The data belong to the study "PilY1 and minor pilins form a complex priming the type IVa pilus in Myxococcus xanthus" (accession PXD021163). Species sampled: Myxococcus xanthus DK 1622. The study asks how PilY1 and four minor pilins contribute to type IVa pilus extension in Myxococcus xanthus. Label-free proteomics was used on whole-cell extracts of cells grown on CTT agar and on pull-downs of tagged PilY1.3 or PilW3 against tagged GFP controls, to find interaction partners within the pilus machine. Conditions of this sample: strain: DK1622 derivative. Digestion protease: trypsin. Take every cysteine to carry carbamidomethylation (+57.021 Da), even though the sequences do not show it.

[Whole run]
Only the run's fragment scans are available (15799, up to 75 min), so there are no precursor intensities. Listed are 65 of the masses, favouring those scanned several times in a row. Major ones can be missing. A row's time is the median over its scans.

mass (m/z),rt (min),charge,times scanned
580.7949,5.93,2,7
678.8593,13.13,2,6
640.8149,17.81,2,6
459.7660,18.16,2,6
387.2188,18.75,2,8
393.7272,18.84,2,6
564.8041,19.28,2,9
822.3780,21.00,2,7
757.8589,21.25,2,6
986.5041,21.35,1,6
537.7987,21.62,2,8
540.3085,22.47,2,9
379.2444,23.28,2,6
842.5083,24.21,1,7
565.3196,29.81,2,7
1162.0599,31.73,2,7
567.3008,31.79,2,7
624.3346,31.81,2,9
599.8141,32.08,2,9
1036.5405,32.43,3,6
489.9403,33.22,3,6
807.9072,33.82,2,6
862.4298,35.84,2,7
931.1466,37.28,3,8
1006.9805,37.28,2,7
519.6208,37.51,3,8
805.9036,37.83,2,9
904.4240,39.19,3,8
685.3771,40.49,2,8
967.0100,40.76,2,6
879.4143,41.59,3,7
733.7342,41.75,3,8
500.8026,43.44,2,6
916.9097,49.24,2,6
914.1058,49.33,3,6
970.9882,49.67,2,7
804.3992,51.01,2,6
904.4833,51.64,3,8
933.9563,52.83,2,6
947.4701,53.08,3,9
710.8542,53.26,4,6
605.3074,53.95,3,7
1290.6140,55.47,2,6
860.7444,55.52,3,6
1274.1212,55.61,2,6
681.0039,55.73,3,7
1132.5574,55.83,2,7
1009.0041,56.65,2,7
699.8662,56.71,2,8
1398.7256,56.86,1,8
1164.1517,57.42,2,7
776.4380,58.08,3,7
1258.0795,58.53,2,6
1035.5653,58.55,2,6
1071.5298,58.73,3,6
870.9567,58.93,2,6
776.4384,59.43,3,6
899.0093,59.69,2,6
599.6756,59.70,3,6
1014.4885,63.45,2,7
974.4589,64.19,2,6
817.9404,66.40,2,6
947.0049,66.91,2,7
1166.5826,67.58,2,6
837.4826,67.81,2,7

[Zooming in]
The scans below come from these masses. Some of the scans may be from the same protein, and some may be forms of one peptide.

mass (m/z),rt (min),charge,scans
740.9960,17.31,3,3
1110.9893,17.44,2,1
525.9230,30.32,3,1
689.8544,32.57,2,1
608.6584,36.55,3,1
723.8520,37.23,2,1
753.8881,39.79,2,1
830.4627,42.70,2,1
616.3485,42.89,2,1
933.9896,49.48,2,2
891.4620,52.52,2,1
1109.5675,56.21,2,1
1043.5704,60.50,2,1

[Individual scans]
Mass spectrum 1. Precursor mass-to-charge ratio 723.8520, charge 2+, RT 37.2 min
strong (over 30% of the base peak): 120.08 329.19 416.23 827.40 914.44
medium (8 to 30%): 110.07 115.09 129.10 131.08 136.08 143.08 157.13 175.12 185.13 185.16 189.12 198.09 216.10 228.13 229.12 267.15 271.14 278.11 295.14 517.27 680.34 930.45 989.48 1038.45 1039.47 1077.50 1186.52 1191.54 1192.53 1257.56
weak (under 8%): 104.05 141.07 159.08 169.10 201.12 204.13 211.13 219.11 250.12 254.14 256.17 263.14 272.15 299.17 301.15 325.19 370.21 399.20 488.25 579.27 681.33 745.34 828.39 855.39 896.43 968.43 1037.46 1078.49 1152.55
Suggested sequence: AALNYSFYTPSGR
Estimated probability: 0.99
Ion assignments: y1 = 175.12 | y4 = 416.23 | y5 = 517.27 | y6 = 680.34 | y7 = 827.40 | y8 = 914.44 | y9 = 1077.50 | y10 = 1191.54 | b2 = 143.08 | b3 = 256.17 | b4 = 370.21 | b8 = 930.45 | y4-NH3 = 399.20 | y8-H2O = 896.43 | a2 = 115.09 | internal AL-CO = 157.13 | internal AL = 185.13 | internal LN = 228.13 | internal NY-CO = 250.12 | internal NY = 278.11 | internal ALN = 299.17 | F immonium = 120.08 | Y immonium = 136.08

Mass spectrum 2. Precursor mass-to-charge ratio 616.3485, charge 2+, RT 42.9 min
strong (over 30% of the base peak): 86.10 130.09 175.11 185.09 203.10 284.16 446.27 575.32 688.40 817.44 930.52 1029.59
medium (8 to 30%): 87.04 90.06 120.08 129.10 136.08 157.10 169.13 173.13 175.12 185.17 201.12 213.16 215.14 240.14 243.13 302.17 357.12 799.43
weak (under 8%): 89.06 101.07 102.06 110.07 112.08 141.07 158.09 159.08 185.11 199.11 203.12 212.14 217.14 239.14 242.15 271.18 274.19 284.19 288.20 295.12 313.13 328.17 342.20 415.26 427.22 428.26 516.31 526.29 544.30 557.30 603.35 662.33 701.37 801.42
Suggested sequence: TTVLELEGTLR
Estimated probability: 0.99
Ion assignments: y1 = 175.12 | y2 = 288.20 | y4 = 446.27 | y5 = 575.32 | y6 = 688.40 | y7 = 817.44 | y8 = 930.52 | y9 = 1029.59 | b2 = 203.10 | b3 = 302.17 | b4 = 415.26 | b5 = 544.30 | y1-NH3 = 158.09 | y2-NH3 = 271.18 | y4-H2O = 428.26 | y5-H2O = 557.30 | y7-H2O = 799.43 | b2-H2O = 185.09 | b3-H2O = 284.16 | b5-H2O = 526.29 | a2 = 175.11 | internal GT-H2O = 141.07 | internal GT = 159.08 | internal TV-CO = 173.13 | internal VL-CO = 185.17 | internal TV = 201.12 | internal VL = 213.16 | internal TL = 215.14 | internal LE = 243.13 | internal VLE = 342.20 | L/I immonium = 86.10 | E immonium = 102.06

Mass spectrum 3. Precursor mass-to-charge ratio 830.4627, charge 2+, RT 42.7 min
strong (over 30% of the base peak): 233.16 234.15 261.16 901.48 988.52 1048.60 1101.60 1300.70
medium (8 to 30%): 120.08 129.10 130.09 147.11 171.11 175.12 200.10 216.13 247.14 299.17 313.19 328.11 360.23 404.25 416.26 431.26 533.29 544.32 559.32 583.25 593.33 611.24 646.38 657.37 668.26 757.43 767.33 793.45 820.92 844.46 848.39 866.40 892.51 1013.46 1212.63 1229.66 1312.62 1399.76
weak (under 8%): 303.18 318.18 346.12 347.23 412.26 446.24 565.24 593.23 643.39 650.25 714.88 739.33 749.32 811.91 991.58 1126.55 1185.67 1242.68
Suggested sequence: IFVAQLSGSNVGALQR
Estimated probability: 0.99
Ion assignments: y1 = 175.12 | y2 = 303.18 | y3 = 416.26 | y5 = 544.32 | y6 = 643.39 | y7 = 757.43 | y8 = 844.46 | y9 = 901.48 | y10 = 988.52 | y11 = 1101.60 | y12 = 1229.66 | y13 = 1300.70 | y14 = 1399.76 | b2 = 261.16 | b3 = 360.23 | b4 = 431.26 | b5 = 559.32 | y12-NH3 = 1212.63 | a2 = 233.16 | internal VA = 171.11 | internal AQ = 200.10 | internal FV = 247.14 | internal VAQ = 299.17 | internal AQL = 313.19 | internal FVA = 318.18 | internal VAQL = 412.26 | internal FVAQ = 446.24 | F immonium = 120.08
Apparently also in the isolation window: ETDAGHGVVFLEGLSK (2+), giving y1 = 147.11 | y2 = 234.15 | b3 = 346.12 | y3 = 347.23 | y4 = 404.25 | y5 = 533.29 | b6 = 611.24 | y6 = 646.38 | b7 = 668.26 | b8 = 767.33 | y7 = 793.45 | b9 = 866.40 | y8 = 892.51 | y9 = 991.58 | b10 = 1013.46 | y10 = 1048.60 | b11 = 1126.55 | y11 = 1185.67 | y12 = 1242.68 | b13 = 1312.62

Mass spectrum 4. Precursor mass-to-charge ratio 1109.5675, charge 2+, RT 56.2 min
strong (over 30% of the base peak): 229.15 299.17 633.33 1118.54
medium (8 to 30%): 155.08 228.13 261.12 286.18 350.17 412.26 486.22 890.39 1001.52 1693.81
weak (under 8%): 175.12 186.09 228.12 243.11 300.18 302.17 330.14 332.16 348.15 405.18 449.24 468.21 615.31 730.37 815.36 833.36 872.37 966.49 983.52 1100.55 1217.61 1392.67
Suggested sequence: ANLSTGSVSLAVPSATEPSYGPI
Estimated probability: 0.90
Ion assignments: y2 = 229.15 | y3 = 286.18 | y4 = 449.24 | y6 = 633.33 | y11 = 1118.54 | y12 = 1217.61 | b2 = 186.09 | b3 = 299.17 | b8 = 730.37 | b11 = 1001.52 | y6-H2O = 615.31 | b11-H2O = 983.52 | precursor-H2O^2 = 1100.55 | internal GP = 155.08 | internal NL = 228.13 | internal LST = 302.17 | internal PSY-H2O = 330.14 | internal PSY = 348.15 | internal PSYG = 405.18 | internal PSATE = 486.22

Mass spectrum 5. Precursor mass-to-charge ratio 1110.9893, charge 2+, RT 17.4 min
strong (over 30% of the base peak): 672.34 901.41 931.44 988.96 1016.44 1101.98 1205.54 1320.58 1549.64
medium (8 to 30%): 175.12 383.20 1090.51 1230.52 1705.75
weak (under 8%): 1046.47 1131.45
Suggested sequence: EDDRNVYVVDDGGDANSPQR
Estimated probability: 0.99
Ion assignments: y1 = 175.12 | y6 = 672.34 | y9 = 901.41 | y10 = 1016.44 | y11 = 1131.45 | y12 = 1230.52 | y16 = 1705.75 | y17^2 = 931.44 | y18^2 = 988.96 | y19^2 = 1046.47 | b9 = 1090.51 | b10 = 1205.54 | b11 = 1320.58 | b14 = 1549.64 | y3-NH3 = 383.20 | precursor-H2O^2 = 1101.98

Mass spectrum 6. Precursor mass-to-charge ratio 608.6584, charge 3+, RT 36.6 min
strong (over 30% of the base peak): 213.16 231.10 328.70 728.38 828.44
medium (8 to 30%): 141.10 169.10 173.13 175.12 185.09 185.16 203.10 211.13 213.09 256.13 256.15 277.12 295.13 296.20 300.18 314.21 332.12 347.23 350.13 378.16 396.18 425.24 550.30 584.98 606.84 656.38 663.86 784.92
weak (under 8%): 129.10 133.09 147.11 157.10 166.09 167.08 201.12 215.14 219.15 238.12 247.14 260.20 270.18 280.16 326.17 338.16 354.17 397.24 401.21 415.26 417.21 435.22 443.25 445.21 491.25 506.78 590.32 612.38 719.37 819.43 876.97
Suggested sequence: APSIENISLGADVRPER
Estimated probability: 0.99
Ion assignments: y1 = 175.12 | y3 = 401.21 | y5 = 656.38 | y5^2 = 328.70 | y9^2 = 506.78 | y10^2 = 550.30 | y11^2 = 606.84 | y12^2 = 663.86 | y13^2 = 728.38 | y14^2 = 784.92 | y15^2 = 828.44 | y16^2 = 876.97 | y16^3 = 584.98 | b2 = 169.10 | b3 = 256.13 | y13-H2O^2 = 719.37 | y15-H2O^2 = 819.43 | b3-H2O = 238.12 | a2 = 141.10 | internal ISL-H2O = 296.20 | internal ISL = 314.21

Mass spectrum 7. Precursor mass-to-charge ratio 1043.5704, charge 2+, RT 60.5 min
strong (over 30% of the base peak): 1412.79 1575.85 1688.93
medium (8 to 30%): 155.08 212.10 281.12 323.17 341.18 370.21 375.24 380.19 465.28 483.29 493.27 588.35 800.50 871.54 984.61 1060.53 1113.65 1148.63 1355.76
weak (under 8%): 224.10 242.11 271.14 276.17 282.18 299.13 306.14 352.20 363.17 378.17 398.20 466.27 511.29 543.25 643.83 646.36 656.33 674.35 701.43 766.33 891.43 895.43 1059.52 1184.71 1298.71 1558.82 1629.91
Suggested sequence: GPGSVIYGGNAELAVINVVTR
Estimated probability: 0.99
Ion assignments: y2 = 276.17 | y3 = 375.24 | y5 = 588.35 | y6 = 701.43 | y7 = 800.50 | y8 = 871.54 | y9 = 984.61 | y10 = 1113.65 | y13 = 1355.76 | y14 = 1412.79 | y15 = 1575.85 | y16 = 1688.93 | b2 = 155.08 | b3 = 212.10 | b4 = 299.13 | b5 = 398.20 | b6 = 511.29 | b7 = 674.35 | y15-NH3 = 1558.82 | b4-H2O = 281.12 | b5-H2O = 380.19 | b6-H2O = 493.27 | a4 = 271.14 | a5 = 370.21 | a6 = 483.29 | a7 = 646.36 | internal PGS-H2O = 224.10 | internal PGS = 242.11 | internal PGSV = 341.18

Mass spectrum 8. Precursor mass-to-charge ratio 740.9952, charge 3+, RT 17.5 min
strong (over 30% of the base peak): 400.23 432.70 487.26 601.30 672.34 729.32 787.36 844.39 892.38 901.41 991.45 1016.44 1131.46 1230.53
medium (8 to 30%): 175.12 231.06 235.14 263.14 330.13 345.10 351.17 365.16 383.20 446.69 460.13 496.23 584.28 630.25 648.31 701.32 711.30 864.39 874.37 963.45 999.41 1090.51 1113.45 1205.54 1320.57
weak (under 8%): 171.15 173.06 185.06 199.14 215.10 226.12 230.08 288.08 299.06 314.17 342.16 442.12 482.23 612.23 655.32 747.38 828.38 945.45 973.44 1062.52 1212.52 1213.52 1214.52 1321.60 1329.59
The same neutral mass as scan 5, at another charge and at about the same time. Shared peaks include that scan's b10, b11, y1, y6, y9, y10, y11 and y12.
Suggested sequence: EDDRNVYVVDDGGDANSPQR
Estimated probability: 0.99
Ion assignments: y1 = 175.12 | y3 = 400.23 | y4 = 487.26 | y5 = 601.30 | y6 = 672.34 | y7 = 787.36 | y8 = 844.39 | y9 = 901.41 | y10 = 1016.44 | y11 = 1131.46 | y12 = 1230.53 | y13 = 1329.59 | b5 = 630.25 | b6 = 729.32 | b6^2 = 365.16 | b7 = 892.38 | b7^2 = 446.69 | b8 = 991.45 | b8^2 = 496.23 | b9 = 1090.51 | b10 = 1205.54 | b11 = 1320.57 | y3-NH3 = 383.20 | y5-NH3 = 584.28 | y6-NH3 = 655.32 | y10-NH3 = 999.41 | y11-H2O = 1113.45 | y12-H2O = 1212.52 | b5-H2O = 612.23 | b6-H2O = 711.30 | b7-H2O = 874.37 | b8-H2O = 973.44 | a6 = 701.32 | a7 = 864.39 | a8 = 963.45 | a9 = 1062.52 | internal VV-CO = 171.15 | internal DG = 173.06 | internal VV = 199.14 | internal VD = 215.10 | internal PQ = 226.12 | internal DGG = 230.08 | internal DD = 231.06 | internal VY-CO = 235.14 | internal VY = 263.14 | internal DDG = 288.08 | internal VVD = 314.17 | internal VDD = 330.13 | internal DDGG = 345.10 | y12-H2O iso1 = 1213.52 | y12-H2O iso2 = 1214.52

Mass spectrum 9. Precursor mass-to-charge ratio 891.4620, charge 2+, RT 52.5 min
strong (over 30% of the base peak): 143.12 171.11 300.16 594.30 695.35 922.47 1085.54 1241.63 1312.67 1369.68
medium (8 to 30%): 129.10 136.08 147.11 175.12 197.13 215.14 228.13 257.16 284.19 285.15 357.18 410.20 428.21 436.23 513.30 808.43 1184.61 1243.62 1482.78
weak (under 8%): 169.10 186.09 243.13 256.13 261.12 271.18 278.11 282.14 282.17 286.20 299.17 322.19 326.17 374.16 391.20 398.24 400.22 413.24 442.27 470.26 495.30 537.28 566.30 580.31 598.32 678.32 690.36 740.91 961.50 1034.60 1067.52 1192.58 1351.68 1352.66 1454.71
Suggested sequence: GLEIGAGVYNLTGTNFR
Estimated probability: 0.99
Ion assignments: y1 = 175.12 | y2 = 322.19 | y3 = 436.23 | y4 = 537.28 | y5 = 594.30 | y6 = 695.35 | y7 = 808.43 | y8 = 922.47 | y9 = 1085.54 | y10 = 1184.61 | y11 = 1241.63 | y12 = 1312.67 | y13 = 1369.68 | y14 = 1482.78 | b2 = 171.11 | b3 = 300.16 | b4 = 413.24 | b5 = 470.26 | b7 = 598.32 | y6-NH3 = 678.32 | y9-H2O = 1067.52 | y13-H2O = 1351.68 | y13-NH3 = 1352.66 | b3-H2O = 282.14 | b7-H2O = 580.31 | a2 = 143.12 | a5 = 442.27 | internal GAG = 186.09 | internal LT-H2O = 197.13 | internal LT = 215.14 | internal NL = 228.13 | internal LE = 243.13 | internal YN = 278.11 | internal GAGV = 285.15 | internal IGAG = 299.17 | internal YNL = 391.20 | Y immonium = 136.08

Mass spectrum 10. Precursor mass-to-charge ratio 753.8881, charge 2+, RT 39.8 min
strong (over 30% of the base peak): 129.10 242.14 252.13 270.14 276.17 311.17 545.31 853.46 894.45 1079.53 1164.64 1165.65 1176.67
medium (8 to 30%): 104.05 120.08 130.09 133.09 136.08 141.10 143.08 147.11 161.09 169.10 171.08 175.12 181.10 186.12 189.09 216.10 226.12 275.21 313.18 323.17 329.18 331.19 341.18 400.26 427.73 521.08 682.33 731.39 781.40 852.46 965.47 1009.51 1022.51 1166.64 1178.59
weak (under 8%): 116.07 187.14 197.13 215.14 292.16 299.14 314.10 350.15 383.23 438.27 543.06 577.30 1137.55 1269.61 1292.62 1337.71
Suggested sequence: LTNVGGAYWPSVSR
Estimated probability: 0.99
Ion assignments: y1 = 175.12 | y5 = 545.31 | y6 = 731.39 | y7 = 894.45 | y9 = 1022.51 | y10 = 1079.53 | y11 = 1178.59 | b2 = 215.14 | b3 = 329.18 | b2-H2O = 197.13 | b3-H2O = 311.17 | a2 = 187.14 | Y immonium = 136.08

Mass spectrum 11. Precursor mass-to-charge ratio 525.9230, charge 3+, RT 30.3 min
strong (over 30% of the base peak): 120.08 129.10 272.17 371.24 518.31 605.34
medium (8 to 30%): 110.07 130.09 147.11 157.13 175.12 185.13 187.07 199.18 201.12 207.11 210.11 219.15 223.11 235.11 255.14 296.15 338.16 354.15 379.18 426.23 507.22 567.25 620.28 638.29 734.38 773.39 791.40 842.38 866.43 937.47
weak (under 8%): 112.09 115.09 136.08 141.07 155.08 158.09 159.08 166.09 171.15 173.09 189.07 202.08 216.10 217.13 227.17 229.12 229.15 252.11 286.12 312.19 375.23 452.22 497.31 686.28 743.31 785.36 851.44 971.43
Suggested sequence: VENHSAFGESFVPR
Estimated probability: 0.99
Ion assignments: y1 = 175.12 | y2 = 272.17 | y3 = 371.24 | y4 = 518.31 | y5 = 605.34 | y6 = 734.38 | y7 = 791.40 | b2 = 229.12 | b5 = 567.25 | b6 = 638.29 | b7 = 785.36 | b8 = 842.38 | b9 = 971.43 | y1-NH3 = 158.09 | y2-NH3 = 255.14 | y7-H2O = 773.39 | b6-H2O = 620.28 | a2 = 201.12 | internal SA-H2O = 141.07 | internal SA = 159.08 | internal GE = 187.07 | internal SF-CO = 207.11 | internal SF = 235.11 | internal NH = 252.11 | H immonium = 110.07 | R-NH3 immonium = 112.09 | F immonium = 120.08

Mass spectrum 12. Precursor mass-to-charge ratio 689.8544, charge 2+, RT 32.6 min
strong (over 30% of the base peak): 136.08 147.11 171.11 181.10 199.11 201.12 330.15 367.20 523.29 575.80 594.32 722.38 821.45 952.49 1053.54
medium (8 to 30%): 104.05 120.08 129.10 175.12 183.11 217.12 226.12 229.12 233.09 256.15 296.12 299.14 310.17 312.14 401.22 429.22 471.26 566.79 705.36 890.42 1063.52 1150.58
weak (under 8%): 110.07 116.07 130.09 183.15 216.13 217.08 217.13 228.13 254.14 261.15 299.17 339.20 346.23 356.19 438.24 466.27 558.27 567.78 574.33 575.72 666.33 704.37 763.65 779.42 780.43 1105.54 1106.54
Suggested sequence: LDPTMVQAGVGYK
Estimated probability: 0.99
Ion assignments: y1 = 147.11 | y2 = 310.17 | y3 = 367.20 | y4 = 466.27 | y5 = 523.29 | y6 = 594.32 | y7 = 722.38 | y8 = 821.45 | y9 = 952.49 | y10 = 1053.54 | y11 = 1150.58 | y11^2 = 575.80 | b2 = 229.12 | b5 = 558.27 | y1-H2O = 129.10 | y1-NH3 = 130.09 | y7-NH3 = 705.36 | y11-H2O^2 = 566.79 | a2 = 201.12 | internal PT-CO = 171.11 | internal PT-H2O = 181.10 | internal PT = 199.11 | internal VQ = 228.13 | internal TM = 233.09 | internal VQA = 299.17 | internal PTM-H2O = 312.14 | internal PTM = 330.15 | internal VQAG = 356.19 | internal PTMV = 429.22 | M immonium = 104.05 | Y immonium = 136.08

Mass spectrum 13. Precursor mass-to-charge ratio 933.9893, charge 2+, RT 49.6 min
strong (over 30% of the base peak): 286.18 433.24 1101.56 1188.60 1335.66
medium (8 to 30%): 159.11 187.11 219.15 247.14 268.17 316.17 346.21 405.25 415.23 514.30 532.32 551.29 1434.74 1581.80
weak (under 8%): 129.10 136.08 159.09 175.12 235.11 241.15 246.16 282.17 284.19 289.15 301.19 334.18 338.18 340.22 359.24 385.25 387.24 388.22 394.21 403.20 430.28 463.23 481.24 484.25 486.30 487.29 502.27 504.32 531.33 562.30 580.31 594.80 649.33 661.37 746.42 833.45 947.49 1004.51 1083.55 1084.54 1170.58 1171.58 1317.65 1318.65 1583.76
Suggested sequence: SVVFVFSPGNSSQTALAR
Estimated probability: 0.99
Ion assignments: y1 = 175.12 | y2 = 246.16 | y3 = 359.24 | y4 = 430.28 | y5 = 531.33 | y7 = 746.42 | y8 = 833.45 | y9 = 947.49 | y10 = 1004.51 | y11 = 1101.56 | y11^2 = 551.29 | y12 = 1188.60 | y12^2 = 594.80 | y13 = 1335.66 | y14 = 1434.74 | y15 = 1581.80 | b2 = 187.11 | b3 = 286.18 | b4 = 433.24 | b5 = 532.32 | y11-H2O = 1083.55 | y11-NH3 = 1084.54 | y12-H2O = 1170.58 | y12-NH3 = 1171.58 | y13-H2O = 1317.65 | b3-H2O = 268.17 | b4-H2O = 415.23 | b5-H2O = 514.30 | b6-H2O = 661.37 | b13-H2O = 1318.65 | a2 = 159.11 | a4 = 405.25 | a5 = 504.32 | internal VF-CO = 219.15 | internal FS = 235.11 | internal VF = 247.14 | internal VFS-H2O = 316.17 | internal VFS = 334.18 | internal VVF = 346.21 | internal FVF = 394.21 | internal FVFS = 481.24

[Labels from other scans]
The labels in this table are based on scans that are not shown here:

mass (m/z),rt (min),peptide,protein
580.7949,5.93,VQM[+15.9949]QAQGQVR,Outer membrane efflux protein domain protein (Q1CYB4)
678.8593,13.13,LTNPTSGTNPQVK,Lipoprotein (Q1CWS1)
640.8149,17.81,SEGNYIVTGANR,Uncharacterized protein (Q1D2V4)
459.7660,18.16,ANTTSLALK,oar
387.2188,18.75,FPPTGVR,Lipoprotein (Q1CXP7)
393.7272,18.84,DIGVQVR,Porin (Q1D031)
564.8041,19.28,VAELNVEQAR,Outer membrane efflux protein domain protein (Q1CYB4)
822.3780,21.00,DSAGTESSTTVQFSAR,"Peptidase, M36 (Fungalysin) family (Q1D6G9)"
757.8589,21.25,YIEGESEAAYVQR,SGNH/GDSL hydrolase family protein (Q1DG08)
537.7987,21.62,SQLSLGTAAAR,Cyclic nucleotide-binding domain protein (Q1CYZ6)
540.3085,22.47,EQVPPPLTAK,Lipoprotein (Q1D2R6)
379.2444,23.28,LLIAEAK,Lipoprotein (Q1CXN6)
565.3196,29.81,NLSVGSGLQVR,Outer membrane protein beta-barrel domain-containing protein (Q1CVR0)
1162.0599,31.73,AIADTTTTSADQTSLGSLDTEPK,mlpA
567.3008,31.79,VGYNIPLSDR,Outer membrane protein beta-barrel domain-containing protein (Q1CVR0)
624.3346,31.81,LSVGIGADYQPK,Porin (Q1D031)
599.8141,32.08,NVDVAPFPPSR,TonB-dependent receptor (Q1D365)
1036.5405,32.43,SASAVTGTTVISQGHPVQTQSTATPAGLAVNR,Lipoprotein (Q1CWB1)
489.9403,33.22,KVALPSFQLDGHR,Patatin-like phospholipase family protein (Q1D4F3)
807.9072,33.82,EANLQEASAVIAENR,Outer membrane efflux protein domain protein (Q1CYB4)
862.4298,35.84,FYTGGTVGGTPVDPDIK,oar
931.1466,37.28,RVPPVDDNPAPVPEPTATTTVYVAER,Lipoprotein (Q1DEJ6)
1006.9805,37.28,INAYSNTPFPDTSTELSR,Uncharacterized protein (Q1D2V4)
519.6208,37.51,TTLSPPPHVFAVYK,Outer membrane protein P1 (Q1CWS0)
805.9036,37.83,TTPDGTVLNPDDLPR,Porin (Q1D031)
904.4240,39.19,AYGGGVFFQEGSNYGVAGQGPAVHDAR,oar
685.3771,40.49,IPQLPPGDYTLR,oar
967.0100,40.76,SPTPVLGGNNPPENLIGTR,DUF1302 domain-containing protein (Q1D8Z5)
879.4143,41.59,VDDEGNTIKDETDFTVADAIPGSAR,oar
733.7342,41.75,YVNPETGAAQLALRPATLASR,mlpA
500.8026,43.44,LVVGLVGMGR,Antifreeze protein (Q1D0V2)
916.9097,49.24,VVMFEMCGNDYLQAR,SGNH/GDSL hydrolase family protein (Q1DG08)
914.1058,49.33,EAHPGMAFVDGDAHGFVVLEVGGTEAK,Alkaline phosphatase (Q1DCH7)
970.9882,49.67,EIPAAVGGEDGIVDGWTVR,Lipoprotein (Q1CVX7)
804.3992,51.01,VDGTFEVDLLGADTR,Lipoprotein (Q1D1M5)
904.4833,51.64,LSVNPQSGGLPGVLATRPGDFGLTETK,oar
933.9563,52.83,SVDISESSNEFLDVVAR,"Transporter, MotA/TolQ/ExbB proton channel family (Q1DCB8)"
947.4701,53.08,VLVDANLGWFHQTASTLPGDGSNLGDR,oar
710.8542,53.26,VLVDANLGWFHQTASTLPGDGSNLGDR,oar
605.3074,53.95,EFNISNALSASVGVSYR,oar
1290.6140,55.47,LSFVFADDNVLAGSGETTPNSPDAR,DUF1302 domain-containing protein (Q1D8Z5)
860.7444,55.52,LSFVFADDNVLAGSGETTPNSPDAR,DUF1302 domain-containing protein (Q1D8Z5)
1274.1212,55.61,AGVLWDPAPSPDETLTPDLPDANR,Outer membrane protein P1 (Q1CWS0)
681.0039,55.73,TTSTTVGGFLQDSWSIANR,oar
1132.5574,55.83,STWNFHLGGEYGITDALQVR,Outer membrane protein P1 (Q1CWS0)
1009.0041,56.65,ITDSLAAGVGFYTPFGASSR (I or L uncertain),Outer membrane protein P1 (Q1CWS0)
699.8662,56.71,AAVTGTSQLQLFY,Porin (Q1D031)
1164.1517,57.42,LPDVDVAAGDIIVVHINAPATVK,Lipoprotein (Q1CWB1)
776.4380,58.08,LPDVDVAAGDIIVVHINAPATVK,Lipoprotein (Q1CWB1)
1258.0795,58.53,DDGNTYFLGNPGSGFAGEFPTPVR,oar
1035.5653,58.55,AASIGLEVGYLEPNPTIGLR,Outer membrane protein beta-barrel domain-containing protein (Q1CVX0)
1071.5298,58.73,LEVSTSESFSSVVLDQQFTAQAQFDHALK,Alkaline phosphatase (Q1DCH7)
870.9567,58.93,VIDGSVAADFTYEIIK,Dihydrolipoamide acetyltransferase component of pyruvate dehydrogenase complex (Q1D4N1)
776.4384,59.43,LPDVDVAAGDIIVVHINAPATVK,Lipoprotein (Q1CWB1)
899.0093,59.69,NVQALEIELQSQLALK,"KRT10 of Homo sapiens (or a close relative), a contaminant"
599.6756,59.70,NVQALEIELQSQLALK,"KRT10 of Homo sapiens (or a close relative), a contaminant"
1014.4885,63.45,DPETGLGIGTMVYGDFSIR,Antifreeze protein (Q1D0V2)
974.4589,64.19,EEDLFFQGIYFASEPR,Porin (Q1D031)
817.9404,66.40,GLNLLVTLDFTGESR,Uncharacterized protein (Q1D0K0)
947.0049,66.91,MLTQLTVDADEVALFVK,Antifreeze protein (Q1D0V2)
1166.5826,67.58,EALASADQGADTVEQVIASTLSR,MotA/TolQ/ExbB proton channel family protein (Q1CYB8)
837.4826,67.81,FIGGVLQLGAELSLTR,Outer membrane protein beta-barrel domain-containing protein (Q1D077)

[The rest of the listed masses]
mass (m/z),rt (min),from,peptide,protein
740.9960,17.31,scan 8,EDDRNVYVVDDGGDANSPQR,Lipoprotein (Q1DFL0)
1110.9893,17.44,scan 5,EDDRNVYVVDDGGDANSPQR,Lipoprotein (Q1DFL0)
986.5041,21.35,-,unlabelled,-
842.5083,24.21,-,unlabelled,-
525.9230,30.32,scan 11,VENHSAFGESFVPR,TonB-dependent receptor (Q1CY54)
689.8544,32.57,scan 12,LDPTMVQAGVGYK,TonB-dependent receptor (Q1CY54)
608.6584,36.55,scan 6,APSIENISLGADVRPER,TonB-dependent receptor (Q1CY54)
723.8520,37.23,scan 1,AALNYSFYTPSGR,TonB-dependent receptor (Q1CY54)
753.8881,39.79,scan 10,LTNVGGAYWPSVSR,Lipoprotein (Q1DFL0)
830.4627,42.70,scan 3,IFVAQLSGSNVGALQR,Lipoprotein (Q1DFL0)
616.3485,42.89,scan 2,TTVLELEGTLR,TonB-dependent receptor (Q1CY54)
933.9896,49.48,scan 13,SVVFVFSPGNSSQTALAR,Lipoprotein (Q1DFL0)
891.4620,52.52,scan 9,GLEIGAGVYNLTGTNFR,TonB-dependent receptor (Q1CY54)
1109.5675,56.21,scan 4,ANLSTGSVSLAVPSATEPSYGPI,Lipoprotein (Q1DFL0)
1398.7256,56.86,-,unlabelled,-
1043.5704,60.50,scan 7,GPGSVIYGGNAELAVINVVTR,TonB-dependent receptor (Q1CY54)

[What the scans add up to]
- Scans 1, 2, 6, 7, 9, 11 and 12: 7 peptides of TonB-dependent receptor (MXAN_6547, Q1CY54). These scans cover residues 145-165, 239-251, 406-419, 441-468, 525-537 and 620-636 of its 669 residues.
- Scans 3, 4, 5, 8, 10 and 13: 5 peptides of Lipoprotein (MXAN_0283, Q1DFL0). These scans cover residues 48-81, 137-154, 247-262 and 298-320 of its 320 residues.